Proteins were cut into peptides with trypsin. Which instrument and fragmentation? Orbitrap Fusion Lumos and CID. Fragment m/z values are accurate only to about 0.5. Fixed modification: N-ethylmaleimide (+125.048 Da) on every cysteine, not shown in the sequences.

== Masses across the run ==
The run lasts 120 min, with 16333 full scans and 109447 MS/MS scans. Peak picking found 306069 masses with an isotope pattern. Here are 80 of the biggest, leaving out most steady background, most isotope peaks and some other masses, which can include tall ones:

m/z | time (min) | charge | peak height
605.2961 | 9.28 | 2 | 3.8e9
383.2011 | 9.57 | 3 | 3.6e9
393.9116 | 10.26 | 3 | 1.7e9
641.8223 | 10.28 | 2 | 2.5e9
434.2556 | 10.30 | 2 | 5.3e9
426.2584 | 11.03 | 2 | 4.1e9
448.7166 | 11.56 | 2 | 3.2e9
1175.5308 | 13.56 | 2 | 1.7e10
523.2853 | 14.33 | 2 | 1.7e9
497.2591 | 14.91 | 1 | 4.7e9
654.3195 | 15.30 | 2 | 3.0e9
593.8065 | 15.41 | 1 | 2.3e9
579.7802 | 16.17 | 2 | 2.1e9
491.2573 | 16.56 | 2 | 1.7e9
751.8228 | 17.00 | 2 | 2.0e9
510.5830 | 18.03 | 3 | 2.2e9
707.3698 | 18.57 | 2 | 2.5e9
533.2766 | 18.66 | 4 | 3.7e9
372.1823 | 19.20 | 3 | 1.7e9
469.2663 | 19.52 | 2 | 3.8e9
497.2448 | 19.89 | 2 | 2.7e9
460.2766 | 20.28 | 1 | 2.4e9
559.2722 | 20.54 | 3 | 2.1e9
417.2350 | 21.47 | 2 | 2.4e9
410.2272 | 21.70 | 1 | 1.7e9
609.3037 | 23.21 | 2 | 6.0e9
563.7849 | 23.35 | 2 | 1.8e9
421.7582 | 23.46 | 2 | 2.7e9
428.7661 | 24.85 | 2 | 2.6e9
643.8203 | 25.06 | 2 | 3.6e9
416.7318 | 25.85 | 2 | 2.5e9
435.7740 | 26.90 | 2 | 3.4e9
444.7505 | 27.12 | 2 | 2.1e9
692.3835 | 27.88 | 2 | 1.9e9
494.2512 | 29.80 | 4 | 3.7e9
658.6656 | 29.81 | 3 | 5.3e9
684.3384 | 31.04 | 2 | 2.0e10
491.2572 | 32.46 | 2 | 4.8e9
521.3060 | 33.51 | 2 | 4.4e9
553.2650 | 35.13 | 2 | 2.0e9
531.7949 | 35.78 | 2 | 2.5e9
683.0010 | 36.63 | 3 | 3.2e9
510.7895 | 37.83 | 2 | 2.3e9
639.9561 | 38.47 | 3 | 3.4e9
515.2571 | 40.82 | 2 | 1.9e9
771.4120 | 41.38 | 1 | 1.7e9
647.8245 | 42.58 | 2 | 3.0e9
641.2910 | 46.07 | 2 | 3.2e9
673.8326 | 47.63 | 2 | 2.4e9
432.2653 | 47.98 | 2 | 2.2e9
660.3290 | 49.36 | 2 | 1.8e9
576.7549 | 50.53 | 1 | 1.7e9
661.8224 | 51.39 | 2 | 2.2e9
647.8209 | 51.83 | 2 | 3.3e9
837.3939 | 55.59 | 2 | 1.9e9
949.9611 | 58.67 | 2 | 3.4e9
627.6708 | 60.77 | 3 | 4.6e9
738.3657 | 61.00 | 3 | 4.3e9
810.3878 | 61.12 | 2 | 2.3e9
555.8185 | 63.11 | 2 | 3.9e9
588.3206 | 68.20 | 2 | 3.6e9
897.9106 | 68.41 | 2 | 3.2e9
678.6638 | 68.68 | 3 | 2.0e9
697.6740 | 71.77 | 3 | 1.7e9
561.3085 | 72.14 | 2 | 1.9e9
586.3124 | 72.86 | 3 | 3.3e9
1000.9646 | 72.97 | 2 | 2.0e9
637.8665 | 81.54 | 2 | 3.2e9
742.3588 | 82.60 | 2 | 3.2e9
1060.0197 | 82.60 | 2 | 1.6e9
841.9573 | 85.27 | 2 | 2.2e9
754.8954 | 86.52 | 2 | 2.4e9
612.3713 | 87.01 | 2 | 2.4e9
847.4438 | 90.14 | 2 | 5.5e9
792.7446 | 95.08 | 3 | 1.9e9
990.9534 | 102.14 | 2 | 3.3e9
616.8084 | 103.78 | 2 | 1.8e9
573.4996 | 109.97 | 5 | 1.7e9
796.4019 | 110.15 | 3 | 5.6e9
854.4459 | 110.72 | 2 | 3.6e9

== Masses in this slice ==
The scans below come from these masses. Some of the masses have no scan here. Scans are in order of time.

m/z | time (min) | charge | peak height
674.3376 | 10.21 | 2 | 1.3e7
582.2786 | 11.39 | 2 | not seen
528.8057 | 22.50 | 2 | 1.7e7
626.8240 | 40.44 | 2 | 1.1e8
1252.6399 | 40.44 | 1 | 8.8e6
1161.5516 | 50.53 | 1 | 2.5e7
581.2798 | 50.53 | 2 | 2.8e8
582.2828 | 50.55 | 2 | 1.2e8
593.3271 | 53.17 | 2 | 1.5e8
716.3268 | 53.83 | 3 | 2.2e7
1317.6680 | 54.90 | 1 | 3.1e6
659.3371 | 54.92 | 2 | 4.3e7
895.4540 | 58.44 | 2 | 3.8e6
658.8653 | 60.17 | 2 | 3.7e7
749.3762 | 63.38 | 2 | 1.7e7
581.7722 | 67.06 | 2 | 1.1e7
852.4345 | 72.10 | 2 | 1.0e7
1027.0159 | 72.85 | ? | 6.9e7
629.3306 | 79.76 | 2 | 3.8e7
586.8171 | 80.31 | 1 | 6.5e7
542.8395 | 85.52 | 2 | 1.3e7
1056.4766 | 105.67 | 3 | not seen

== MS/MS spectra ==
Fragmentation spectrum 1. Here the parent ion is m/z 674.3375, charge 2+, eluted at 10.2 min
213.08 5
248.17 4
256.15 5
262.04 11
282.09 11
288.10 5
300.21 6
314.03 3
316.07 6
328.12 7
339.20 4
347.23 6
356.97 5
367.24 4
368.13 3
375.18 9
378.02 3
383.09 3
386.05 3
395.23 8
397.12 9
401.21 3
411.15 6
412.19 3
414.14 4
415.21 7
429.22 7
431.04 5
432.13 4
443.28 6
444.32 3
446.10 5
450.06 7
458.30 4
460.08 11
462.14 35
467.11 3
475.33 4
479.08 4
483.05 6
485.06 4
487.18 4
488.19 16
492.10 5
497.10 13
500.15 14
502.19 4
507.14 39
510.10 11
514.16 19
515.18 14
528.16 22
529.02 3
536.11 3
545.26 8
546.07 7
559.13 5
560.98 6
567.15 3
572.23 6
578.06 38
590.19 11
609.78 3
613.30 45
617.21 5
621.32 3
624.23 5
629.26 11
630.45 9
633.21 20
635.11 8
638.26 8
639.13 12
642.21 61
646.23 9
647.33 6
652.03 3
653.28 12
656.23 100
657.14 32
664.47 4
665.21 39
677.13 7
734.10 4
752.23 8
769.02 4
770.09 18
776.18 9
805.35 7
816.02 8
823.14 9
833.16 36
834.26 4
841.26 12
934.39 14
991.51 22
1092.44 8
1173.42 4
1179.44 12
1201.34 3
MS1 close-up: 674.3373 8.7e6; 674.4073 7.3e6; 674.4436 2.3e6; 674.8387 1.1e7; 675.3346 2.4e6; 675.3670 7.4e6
Leading candidate: PASTGTGVVAGGAM(ox)R
Match probability: 0.99
Annotated peaks:
* 256.15 = b3+
* 356.97 = b4+
* 375.18 = y3-H2O+
* 386.05 = a5+
* 414.14 = b5+
* 450.06 = y4+
* 497.10 = b6-H2O+
* 507.14 = y5+
* 572.23 = b7+
* 578.06 = y6+
* 590.19 = y13++
* 653.28 = b8-H2O+
* 665.21 = precursor-H2O++
* 677.13 = y7+
* 752.23 = b9-H2O+
* 770.09 = b9+
* 776.18 = y8+
* 833.16 = y9+
* 834.26 = y9+ isotope
* 841.26 = b10+
* 934.39 = y10+
* 991.51 = y11+
* 1092.44 = y12+
* 1173.42 = b14+
* 1179.44 = y13+

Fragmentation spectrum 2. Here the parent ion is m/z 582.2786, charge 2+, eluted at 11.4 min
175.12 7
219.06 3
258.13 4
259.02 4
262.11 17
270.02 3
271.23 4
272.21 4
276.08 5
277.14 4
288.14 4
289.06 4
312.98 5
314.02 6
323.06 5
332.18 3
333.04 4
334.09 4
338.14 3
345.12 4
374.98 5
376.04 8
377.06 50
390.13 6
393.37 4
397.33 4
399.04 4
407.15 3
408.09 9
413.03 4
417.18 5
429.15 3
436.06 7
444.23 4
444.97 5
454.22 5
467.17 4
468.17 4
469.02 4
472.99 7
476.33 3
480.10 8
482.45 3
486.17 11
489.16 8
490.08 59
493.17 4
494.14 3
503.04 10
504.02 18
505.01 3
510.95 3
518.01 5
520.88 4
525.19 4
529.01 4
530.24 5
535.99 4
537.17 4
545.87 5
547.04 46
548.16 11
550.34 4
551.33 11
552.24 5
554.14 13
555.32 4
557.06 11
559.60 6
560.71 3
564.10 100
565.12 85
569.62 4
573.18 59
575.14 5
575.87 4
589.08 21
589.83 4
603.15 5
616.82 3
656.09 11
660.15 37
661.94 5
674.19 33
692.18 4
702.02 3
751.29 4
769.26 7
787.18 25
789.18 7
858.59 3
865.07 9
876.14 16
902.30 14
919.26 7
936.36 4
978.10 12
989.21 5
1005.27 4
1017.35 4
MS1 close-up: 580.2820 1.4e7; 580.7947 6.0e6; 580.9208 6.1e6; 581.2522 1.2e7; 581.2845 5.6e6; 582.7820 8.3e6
Leading candidate: GTESEAVIDSR
Match probability: 0.99
Annotated peaks:
* 262.11 = y2+
* 270.02 = b3-H2O+
* 374.98 = b4+
* 377.06 = y3+
* 486.17 = b5-H2O+
* 490.08 = y4+
* 503.04 = y9++
* 504.02 = b5+
* 505.01 = b5+ isotope
* 554.14 = y10++
* 557.06 = b6-H2O+
* 573.18 = precursor-H2O++
* 575.14 = b6+
* 589.08 = y5+
* 656.09 = b7-H2O+
* 660.15 = y6+
* 674.19 = b7+
* 769.26 = b8-H2O+
* 787.18 = b8+
* 789.18 = y7+
* 876.14 = y8+
* 902.30 = b9+
* 989.21 = b10+
* 1005.27 = y9+

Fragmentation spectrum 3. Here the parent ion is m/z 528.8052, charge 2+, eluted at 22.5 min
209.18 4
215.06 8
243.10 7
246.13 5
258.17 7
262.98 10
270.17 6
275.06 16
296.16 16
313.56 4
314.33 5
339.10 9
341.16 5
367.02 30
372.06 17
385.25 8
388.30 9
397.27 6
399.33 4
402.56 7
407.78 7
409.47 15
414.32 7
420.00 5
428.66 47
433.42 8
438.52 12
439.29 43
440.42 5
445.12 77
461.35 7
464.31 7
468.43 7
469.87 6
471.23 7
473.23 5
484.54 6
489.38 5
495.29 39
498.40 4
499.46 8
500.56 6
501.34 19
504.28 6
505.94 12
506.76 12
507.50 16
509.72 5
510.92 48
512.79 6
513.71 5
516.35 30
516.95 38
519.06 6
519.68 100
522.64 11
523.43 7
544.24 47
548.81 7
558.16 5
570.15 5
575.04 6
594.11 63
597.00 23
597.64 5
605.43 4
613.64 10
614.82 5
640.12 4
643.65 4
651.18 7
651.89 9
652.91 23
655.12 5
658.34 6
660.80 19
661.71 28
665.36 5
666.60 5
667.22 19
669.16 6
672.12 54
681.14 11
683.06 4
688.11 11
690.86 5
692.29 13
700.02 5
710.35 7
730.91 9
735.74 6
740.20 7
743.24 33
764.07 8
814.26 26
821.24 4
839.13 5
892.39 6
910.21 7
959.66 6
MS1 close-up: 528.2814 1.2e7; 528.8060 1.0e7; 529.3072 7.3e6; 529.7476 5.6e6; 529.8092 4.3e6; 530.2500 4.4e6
Leading candidate: ELAAQVGIQK
Match probability: 0.99
Annotated peaks:
* 215.06 = a2+
* 243.10 = b2+
* 275.06 = y2+
* 367.02 = b4-H2O+
* 372.06 = y7++
* 445.12 = y4+
* 519.68 = precursor-H2O++
* 544.24 = y5+
* 651.18 = b7-H2O+
* 669.16 = b7+
* 672.12 = y6+
* 743.24 = y7+
* 814.26 = y8+
* 892.39 = b9-H2O+

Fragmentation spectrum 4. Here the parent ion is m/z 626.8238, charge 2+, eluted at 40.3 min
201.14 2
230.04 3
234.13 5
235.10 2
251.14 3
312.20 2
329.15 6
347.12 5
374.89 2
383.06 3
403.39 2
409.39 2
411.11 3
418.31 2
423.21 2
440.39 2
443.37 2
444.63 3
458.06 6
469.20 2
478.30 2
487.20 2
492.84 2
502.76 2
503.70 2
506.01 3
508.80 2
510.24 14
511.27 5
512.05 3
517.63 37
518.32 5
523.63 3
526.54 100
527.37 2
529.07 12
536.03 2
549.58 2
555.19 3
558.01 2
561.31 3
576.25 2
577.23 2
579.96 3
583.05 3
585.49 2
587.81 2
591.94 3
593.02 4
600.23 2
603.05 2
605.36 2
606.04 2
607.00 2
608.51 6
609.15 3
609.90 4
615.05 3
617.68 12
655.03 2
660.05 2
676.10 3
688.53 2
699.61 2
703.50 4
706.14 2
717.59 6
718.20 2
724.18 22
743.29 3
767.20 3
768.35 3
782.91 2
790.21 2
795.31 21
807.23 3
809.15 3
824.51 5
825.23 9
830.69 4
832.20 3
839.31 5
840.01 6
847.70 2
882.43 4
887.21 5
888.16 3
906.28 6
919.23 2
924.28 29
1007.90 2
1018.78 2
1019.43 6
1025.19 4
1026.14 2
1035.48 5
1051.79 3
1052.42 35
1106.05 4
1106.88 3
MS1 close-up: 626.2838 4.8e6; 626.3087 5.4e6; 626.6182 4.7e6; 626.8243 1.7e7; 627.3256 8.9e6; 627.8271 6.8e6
Leading candidate: TVQEAVDYLSK
Match probability: 0.99
Annotated peaks:
* 234.13 = y2+
* 347.12 = y3+
* 458.06 = b4+
* 510.24 = y4+
* 517.63 = y9-H2O++
* 526.54 = y9++
* 529.07 = b5+
* 617.68 = precursor-H2O++
* 724.18 = y6+
* 743.29 = b7+
* 795.31 = y7+
* 924.28 = y8+
* 1019.43 = b9+
* 1052.42 = y9+

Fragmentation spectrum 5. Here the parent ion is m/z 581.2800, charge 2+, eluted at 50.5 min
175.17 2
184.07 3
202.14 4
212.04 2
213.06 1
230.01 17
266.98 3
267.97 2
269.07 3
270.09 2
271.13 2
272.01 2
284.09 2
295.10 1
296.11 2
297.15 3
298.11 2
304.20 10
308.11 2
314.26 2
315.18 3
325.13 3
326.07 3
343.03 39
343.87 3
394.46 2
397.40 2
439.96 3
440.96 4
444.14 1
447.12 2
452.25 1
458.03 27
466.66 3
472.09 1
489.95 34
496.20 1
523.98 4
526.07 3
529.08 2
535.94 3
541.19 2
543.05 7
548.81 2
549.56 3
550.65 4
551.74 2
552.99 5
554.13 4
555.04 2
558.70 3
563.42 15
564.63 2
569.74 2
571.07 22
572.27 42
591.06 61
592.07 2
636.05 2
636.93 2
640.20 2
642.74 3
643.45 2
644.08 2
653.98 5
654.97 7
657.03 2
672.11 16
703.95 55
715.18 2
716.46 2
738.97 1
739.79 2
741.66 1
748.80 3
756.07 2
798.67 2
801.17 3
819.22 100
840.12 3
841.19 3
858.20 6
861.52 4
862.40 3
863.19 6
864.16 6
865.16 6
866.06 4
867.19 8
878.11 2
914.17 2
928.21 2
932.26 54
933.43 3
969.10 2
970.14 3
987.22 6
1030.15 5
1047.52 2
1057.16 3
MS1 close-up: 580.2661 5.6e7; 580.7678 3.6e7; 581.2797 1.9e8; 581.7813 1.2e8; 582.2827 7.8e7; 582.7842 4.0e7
Leading candidate: NDLDLTWER
Match probability: 0.99
Annotated peaks:
* 230.01 = b2+
* 326.07 = b3-NH3+
* 343.03 = b3+
* 439.96 = b4-H2O+
* 440.96 = b4-NH3+
* 458.03 = b4+
* 489.95 = y3+
* 543.05 = a5+
* 552.99 = b5-H2O+
* 571.07 = b5+
* 572.27 = precursor-H2O++
* 591.06 = y4+
* 592.07 = y4+ isotope
* 672.11 = b6+
* 801.17 = y6-H2O+
* 819.22 = y6+
* 840.12 = b7-H2O+
* 858.20 = b7+
* 932.26 = y7+
* 933.43 = y7+ isotope
* 970.14 = b8-NH3+
* 987.22 = b8+

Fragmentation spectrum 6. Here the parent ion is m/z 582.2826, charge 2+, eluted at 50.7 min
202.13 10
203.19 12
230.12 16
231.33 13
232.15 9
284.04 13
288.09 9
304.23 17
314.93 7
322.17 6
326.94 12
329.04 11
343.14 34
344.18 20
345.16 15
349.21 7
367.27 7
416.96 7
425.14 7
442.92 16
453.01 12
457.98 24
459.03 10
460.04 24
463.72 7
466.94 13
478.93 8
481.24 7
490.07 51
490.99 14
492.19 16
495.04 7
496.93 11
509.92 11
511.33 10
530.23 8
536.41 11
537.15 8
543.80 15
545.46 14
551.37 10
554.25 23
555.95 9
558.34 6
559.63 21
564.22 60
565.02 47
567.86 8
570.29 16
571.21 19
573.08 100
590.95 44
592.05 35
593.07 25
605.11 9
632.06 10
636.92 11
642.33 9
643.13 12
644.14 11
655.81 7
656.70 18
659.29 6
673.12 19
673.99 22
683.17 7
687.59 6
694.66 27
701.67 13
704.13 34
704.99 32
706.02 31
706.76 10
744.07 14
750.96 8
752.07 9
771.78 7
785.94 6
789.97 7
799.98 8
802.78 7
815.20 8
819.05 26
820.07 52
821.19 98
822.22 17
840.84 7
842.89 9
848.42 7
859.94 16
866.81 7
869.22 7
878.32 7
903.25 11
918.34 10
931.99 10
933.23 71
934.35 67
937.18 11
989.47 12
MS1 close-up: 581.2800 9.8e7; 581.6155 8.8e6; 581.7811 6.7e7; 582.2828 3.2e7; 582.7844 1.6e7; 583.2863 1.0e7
Leading candidate: NDLDLTWER via the M+2 peak
Match probability: 0.98
Annotated peaks:
* 314.93 = a3+
* 343.14 = b3+
* 457.98 = b4+
* 459.03 = b4+ isotope
* 490.07 = y3+
* 490.99 = y3+ isotope
* 571.21 = b5+
* 590.95 = y4+
* 704.13 = y5+
* 819.05 = y6+

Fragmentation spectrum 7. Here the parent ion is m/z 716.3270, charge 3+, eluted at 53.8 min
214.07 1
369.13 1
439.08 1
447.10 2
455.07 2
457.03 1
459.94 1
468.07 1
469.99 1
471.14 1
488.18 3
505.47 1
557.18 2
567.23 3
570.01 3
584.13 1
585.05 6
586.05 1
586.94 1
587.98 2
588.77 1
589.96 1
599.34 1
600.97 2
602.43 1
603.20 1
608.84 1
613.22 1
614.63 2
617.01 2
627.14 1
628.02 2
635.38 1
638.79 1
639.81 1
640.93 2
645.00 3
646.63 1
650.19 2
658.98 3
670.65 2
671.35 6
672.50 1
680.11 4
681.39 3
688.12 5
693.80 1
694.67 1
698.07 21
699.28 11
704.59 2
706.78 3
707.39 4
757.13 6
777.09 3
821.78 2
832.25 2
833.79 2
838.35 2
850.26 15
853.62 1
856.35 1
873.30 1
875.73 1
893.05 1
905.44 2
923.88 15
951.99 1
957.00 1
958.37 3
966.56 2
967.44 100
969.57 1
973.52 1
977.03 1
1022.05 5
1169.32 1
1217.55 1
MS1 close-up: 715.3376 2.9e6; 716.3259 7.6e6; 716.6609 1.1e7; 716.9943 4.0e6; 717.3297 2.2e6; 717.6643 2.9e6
Leading candidate: NVSFGEGDYREPIEDTYR
Match probability: 0.99
Annotated peaks:
* 488.18 = b5-NH3+
* 671.35 = y10++
* 821.78 = y13++
* 850.26 = y14++
* 923.88 = y15++
* 958.37 = y16-H2O++
* 967.44 = y16++

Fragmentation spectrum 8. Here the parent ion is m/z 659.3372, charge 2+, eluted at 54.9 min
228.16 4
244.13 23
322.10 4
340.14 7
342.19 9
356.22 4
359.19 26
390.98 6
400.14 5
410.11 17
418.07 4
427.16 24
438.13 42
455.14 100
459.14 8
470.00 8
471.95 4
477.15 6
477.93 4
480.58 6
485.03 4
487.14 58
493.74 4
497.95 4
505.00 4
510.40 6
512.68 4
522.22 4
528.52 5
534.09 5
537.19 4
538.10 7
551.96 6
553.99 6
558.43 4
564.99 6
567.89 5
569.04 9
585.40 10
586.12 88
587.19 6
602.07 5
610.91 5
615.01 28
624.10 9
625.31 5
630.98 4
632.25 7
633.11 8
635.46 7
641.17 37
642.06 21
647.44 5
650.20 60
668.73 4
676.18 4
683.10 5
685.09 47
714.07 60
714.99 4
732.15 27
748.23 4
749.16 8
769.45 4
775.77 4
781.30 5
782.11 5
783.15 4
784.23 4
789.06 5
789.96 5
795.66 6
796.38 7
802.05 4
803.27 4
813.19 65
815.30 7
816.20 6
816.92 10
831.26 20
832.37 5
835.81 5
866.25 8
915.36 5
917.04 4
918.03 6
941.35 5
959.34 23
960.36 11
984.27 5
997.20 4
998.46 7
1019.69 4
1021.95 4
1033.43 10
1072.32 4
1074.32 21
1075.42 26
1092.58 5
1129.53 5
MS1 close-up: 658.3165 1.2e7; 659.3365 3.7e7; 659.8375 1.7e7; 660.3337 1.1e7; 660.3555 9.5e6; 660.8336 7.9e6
Leading candidate: EIDFQVVQDPK
Match probability: 0.99
Annotated peaks:
* 244.13 = y2+
* 359.19 = y3+
* 477.15 = a4+
* 487.14 = y4+
* 505.00 = b4+
* 586.12 = y5+
* 587.19 = y5+ isotope
* 633.11 = b5+
* 650.20 = precursor-H2O++
* 685.09 = y6+
* 732.15 = b6+
* 813.19 = y7+
* 831.26 = b7+
* 832.37 = b7+ isotope
* 941.35 = b8-H2O+
* 959.34 = b8+
* 960.36 = y8+
* 1074.32 = b9+
* 1075.42 = y9+

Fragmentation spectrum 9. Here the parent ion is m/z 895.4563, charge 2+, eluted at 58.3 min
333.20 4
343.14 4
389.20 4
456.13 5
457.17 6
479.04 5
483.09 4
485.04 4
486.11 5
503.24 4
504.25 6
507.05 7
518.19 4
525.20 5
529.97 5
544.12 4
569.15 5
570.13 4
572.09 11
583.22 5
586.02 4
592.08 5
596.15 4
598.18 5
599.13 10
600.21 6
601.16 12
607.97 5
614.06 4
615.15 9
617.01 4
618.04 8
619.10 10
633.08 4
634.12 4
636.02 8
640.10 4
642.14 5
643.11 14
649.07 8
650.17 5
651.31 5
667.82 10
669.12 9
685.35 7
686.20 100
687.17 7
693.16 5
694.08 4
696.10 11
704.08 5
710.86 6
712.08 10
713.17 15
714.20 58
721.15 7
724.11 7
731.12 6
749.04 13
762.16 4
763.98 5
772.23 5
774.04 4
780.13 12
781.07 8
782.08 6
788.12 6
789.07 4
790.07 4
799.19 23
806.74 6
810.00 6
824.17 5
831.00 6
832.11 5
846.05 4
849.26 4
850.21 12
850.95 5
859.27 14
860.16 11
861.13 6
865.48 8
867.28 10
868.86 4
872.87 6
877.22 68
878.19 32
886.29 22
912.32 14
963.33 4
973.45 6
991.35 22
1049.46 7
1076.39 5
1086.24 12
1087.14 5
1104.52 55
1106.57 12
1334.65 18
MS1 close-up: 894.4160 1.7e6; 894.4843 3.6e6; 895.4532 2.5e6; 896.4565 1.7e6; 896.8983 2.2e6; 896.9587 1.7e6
Leading candidate: ENVICGHLIPAGTGQR
Match probability: 0.99
Annotated peaks:
* 456.13 = b4+
* 518.19 = y5+
* 572.09 = y6-NH3+
* 601.16 = b10++
* 667.82 = y12++
* 669.12 = y7-NH3+
* 686.20 = y7+
* 687.17 = y7+ isotope
* 713.17 = a6+
* 799.19 = y8+
* 850.21 = a7+
* 886.29 = precursor-H2O++
* 912.32 = y9+
* 973.45 = b8-H2O+
* 991.35 = b8+
* 1049.46 = y10+
* 1104.52 = b9+
* 1106.57 = y11+
* 1334.65 = y12+

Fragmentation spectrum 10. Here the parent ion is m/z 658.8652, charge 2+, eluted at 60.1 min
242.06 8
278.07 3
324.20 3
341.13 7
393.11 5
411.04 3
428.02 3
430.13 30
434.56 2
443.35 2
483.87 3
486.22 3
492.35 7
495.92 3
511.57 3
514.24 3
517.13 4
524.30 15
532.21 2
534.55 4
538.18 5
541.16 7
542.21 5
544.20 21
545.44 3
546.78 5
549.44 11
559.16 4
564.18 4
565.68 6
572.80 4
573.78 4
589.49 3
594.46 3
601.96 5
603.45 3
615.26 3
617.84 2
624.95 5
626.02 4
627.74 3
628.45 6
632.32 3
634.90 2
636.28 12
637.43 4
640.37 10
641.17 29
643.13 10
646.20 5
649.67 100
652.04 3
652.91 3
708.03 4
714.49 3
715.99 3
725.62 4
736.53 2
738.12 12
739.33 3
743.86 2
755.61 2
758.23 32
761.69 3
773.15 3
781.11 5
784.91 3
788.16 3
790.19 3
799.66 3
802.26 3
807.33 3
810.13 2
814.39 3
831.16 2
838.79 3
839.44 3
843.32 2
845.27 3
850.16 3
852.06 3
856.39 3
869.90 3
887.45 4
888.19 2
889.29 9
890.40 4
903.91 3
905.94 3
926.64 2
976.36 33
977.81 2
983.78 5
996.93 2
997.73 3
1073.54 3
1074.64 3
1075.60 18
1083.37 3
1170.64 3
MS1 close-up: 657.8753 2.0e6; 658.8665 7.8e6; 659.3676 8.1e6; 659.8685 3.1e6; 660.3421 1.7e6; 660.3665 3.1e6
Leading candidate: QLVSMTLNPVSK
Match probability: 0.99
Annotated peaks:
* 242.06 = b2+
* 341.13 = b3+
* 411.04 = b4-NH3+
* 430.13 = y4+
* 541.16 = b5-H2O+
* 544.20 = y5+
* 559.16 = b5+
* 643.13 = b6-NH3+
* 649.67 = precursor-H2O++
* 758.23 = y7+
* 887.45 = b8+
* 889.29 = y8+
* 890.40 = y8+ isotope
* 976.36 = y9+
* 1075.60 = y10+

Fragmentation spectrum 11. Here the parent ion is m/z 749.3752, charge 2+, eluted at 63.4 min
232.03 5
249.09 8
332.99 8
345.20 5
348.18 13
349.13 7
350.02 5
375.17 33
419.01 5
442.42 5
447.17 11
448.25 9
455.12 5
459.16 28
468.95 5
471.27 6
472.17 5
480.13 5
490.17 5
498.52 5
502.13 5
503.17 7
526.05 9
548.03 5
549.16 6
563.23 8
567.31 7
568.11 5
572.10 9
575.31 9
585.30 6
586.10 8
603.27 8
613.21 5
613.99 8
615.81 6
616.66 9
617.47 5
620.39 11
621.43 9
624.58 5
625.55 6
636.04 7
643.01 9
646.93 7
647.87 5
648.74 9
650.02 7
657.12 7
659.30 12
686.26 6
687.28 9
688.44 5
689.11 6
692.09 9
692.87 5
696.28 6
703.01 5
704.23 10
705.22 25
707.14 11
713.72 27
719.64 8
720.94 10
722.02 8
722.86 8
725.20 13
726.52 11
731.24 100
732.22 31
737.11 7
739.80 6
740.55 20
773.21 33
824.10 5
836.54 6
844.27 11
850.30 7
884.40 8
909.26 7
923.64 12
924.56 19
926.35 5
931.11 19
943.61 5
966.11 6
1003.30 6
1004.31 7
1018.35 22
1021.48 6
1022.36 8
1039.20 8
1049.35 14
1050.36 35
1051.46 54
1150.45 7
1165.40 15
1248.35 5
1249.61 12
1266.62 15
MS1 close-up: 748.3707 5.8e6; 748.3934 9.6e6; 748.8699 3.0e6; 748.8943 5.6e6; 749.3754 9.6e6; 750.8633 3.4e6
Leading candidate: GFQFSSANSINIGR
Match probability: 0.99
Annotated peaks:
* 232.03 = y2+
* 332.99 = b3+
* 345.20 = y3+
* 459.16 = y4+
* 480.13 = b4+
* 549.16 = b5-H2O+
* 572.10 = y5+
* 636.04 = b6-H2O+
* 659.30 = y6+
* 707.14 = b7-H2O+
* 720.94 = y13++
* 725.20 = b7+
* 773.21 = y7+
* 844.27 = y8+
* 909.26 = b9-NH3+
* 926.35 = b9+
* 1018.35 = y10+
* 1022.36 = b10-NH3+
* 1039.20 = b10+
* 1165.40 = y11+
* 1248.35 = b12-H2O+

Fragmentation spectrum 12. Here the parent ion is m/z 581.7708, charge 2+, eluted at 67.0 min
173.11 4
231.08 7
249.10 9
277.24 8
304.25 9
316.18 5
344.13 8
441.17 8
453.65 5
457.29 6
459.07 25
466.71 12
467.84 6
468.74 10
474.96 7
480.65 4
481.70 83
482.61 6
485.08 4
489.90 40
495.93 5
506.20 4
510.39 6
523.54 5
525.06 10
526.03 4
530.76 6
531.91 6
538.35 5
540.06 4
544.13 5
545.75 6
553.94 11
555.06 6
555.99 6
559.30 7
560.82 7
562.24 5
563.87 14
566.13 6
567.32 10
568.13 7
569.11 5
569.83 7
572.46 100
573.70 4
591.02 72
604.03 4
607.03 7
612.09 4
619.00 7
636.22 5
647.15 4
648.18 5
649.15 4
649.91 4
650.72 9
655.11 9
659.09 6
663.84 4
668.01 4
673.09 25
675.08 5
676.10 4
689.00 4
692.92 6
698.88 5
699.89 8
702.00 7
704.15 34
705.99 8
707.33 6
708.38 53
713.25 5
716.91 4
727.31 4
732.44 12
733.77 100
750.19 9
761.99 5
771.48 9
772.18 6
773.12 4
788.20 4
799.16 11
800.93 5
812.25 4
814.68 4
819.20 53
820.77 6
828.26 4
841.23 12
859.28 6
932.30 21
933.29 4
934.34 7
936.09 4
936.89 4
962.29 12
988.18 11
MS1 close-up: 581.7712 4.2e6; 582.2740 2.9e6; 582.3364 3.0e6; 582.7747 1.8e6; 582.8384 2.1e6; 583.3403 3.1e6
Compared with scan 5, the neutral mass is about 0.98 Da heavier. The peaks in common include scan 5's y3+, y4+, y6+ and y7+.
Leading candidate: N(deam)DLDLTWER
Match probability: 0.98
Annotated peaks:
* 344.13 = b3+
* 459.07 = b4+
* 466.71 = y7++
* 489.90 = y3+
* 553.94 = b5-H2O+
* 572.46 = precursor-H2O++
* 591.02 = y4+
* 655.11 = b6-H2O+
* 673.09 = b6+
* 704.15 = y5+
* 819.20 = y6+
* 841.23 = b7-H2O+
* 859.28 = b7+
* 932.30 = y7+
* 933.29 = y7+ isotope
* 988.18 = b8+

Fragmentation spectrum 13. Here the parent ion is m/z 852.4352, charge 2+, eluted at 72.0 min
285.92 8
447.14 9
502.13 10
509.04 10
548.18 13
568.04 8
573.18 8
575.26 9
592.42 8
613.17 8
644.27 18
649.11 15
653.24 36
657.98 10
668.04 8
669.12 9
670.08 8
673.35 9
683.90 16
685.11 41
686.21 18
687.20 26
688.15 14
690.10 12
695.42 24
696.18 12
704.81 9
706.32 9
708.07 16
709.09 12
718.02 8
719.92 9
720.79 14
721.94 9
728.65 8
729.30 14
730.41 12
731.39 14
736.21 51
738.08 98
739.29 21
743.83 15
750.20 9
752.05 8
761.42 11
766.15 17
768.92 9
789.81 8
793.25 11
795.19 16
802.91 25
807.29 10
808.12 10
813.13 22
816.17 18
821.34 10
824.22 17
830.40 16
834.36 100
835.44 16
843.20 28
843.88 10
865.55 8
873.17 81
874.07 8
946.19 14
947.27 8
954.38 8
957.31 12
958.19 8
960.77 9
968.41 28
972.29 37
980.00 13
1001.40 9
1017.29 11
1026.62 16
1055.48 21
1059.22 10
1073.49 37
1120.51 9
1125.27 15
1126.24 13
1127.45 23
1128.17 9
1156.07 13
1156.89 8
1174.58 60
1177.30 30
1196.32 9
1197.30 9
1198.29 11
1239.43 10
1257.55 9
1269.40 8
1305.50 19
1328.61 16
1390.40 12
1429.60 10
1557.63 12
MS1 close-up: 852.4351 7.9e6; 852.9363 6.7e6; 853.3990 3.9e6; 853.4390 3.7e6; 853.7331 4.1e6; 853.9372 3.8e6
Leading candidate: LDGLMTTVHSTTATQK
Match probability: 0.99
Annotated peaks:
* 285.92 = b3+
* 447.14 = y4+
* 502.13 = a5+
* 548.18 = y5+
* 613.17 = b6-H2O+
* 649.11 = y6+
* 653.24 = y12++
* 736.21 = y7+
* 738.08 = y14++
* 843.20 = precursor-H2O++
* 873.17 = y8+
* 874.07 = y8+ isotope
* 954.38 = y9-H2O+
* 968.41 = b9+
* 972.29 = y9+
* 1055.48 = b10+ or y10-H2O+
* 1073.49 = y10+
* 1174.58 = y11+
* 1239.43 = b12-H2O+
* 1257.55 = b12+
* 1305.50 = y12+
* 1328.61 = b13+
* 1429.60 = b14+
* 1557.63 = b15+

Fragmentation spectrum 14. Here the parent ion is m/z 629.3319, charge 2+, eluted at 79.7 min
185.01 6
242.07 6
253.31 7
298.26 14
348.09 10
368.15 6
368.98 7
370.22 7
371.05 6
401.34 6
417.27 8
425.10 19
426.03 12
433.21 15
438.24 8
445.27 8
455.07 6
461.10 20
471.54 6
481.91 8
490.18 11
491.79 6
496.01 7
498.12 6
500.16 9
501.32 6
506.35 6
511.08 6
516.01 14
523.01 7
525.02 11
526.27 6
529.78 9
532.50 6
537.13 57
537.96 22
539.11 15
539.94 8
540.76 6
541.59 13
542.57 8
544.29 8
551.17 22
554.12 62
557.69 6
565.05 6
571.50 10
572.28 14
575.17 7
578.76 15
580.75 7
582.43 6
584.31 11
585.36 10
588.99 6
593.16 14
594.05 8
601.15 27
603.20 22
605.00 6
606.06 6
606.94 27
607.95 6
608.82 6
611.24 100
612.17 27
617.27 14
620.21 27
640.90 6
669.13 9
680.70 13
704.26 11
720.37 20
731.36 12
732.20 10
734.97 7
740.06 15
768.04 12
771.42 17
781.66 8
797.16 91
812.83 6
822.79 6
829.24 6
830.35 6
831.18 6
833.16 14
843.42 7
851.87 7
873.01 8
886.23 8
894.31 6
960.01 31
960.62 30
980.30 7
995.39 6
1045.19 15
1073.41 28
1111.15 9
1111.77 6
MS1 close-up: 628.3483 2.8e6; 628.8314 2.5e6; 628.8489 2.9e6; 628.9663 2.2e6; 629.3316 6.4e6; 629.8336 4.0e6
Leading candidate: LALYGADYLMK
Match probability: 0.99
Annotated peaks:
* 185.01 = b2+
* 298.26 = b3+
* 433.21 = a4+
* 461.10 = b4+
* 500.16 = b5-H2O+
* 537.13 = y9++
* 554.12 = y4+
* 620.21 = precursor-H2O++
* 669.13 = y5+
* 704.26 = b7+
* 740.06 = y6+
* 797.16 = y7+
* 960.01 = y8+
* 980.30 = b9+
* 1073.41 = y9+

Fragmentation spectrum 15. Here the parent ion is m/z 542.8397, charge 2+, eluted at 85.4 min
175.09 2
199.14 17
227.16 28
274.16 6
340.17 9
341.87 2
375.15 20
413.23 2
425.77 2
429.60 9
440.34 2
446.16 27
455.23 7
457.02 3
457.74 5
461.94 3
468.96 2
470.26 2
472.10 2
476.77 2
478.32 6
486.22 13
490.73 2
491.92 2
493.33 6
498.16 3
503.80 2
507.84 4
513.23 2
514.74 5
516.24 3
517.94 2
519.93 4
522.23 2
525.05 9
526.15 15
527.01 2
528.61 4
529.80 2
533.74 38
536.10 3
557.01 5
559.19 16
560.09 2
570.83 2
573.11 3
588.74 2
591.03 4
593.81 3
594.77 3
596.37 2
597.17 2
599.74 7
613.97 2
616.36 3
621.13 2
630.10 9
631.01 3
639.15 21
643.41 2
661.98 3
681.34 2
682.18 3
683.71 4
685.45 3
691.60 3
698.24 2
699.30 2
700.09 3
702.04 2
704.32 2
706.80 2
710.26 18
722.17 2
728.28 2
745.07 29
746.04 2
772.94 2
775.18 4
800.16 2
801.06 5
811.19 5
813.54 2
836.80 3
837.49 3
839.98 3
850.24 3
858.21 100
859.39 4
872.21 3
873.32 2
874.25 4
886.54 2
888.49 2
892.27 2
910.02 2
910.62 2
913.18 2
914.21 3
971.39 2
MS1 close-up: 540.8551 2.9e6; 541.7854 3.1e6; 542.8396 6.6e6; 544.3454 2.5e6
Leading candidate: LILDALATVR
Match probability: 0.99
Annotated peaks:
* 199.14 = a2+
* 227.16 = b2+
* 274.16 = y2+
* 340.17 = b3+
* 375.15 = y3+
* 429.60 = y8++
* 446.16 = y4+
* 455.23 = b4+
* 486.22 = y9++
* 526.15 = b5+
* 527.01 = b5+ isotope
* 533.74 = precursor-H2O++
* 559.19 = y5+
* 560.09 = y5+ isotope
* 630.10 = y6+
* 631.01 = y6+ isotope
* 639.15 = b6+
* 710.26 = b7+
* 728.28 = y7-NH3+
* 745.07 = y7+
* 746.04 = y7+ isotope
* 811.19 = b8+
* 858.21 = y8+
* 859.39 = y8+ isotope
* 971.39 = y9+

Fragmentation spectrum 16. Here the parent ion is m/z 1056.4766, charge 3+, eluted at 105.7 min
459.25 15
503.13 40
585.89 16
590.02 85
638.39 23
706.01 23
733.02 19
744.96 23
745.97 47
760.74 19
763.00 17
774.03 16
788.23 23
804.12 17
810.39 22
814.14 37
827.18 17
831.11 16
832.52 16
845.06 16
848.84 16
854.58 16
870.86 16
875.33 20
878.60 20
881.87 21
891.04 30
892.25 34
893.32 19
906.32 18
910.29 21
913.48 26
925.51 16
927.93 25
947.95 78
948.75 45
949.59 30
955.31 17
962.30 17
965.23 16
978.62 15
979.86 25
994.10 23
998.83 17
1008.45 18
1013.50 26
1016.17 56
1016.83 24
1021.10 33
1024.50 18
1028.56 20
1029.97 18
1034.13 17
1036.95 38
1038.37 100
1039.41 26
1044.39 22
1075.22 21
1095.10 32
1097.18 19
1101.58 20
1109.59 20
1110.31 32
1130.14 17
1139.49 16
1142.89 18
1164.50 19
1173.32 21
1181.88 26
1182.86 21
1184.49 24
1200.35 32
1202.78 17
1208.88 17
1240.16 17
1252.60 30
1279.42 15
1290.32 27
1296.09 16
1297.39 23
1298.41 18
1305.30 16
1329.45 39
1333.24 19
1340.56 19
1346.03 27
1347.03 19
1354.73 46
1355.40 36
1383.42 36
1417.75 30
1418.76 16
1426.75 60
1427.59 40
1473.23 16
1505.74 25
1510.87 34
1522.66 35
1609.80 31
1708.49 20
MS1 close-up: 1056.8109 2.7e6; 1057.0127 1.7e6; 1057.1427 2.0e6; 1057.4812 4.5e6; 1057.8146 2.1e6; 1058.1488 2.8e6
Leading candidate: TVEFFNHTPTMAMLSYSNFGSDTEGSPAK via the M+1 peak
Match probability: 0.95
Annotated peaks:
* 804.12 = y8+
* 810.39 = y23+++ or b14++
* 891.04 = y9+
* 947.95 = y10+
* 1095.10 = y11+
* 1110.31 = b19++
* 1181.88 = b21++
* 1296.09 = y13+
* 1305.30 = b11+
* 1354.73 = b24++
* 1383.42 = b25++
* 1426.75 = b26++
* 1510.87 = b28++

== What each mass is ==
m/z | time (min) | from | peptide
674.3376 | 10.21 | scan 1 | PASTGTGVVAGGAM(ox)R
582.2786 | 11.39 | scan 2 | GTESEAVIDSR
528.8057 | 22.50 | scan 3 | ELAAQVGIQK
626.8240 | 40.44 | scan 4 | TVQEAVDYLSK
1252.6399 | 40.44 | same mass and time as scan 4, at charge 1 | TVQEAVDYLSK
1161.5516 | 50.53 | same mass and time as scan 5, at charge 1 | NDLDLTWER
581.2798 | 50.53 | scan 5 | NDLDLTWER
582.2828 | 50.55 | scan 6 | NDLDLTWER via the M+2 peak
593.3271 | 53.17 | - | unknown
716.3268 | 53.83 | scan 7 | NVSFGEGDYREPIEDTYR
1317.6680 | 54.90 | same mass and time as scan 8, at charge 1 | EIDFQVVQDPK
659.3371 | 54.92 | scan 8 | EIDFQVVQDPK
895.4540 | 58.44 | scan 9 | ENVICGHLIPAGTGQR
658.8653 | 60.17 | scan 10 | QLVSMTLNPVSK
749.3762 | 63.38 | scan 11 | GFQFSSANSINIGR
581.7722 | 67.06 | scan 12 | N(deam)DLDLTWER
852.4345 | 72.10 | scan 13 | LDGLMTTVHSTTATQK
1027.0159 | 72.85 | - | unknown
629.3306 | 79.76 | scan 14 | LALYGADYLMK
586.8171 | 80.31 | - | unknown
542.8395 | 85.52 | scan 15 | LILDALATVR
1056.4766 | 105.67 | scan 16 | TVEFFNHTPTMAMLSYSNFGSDTEGSPAK via the M+1 peak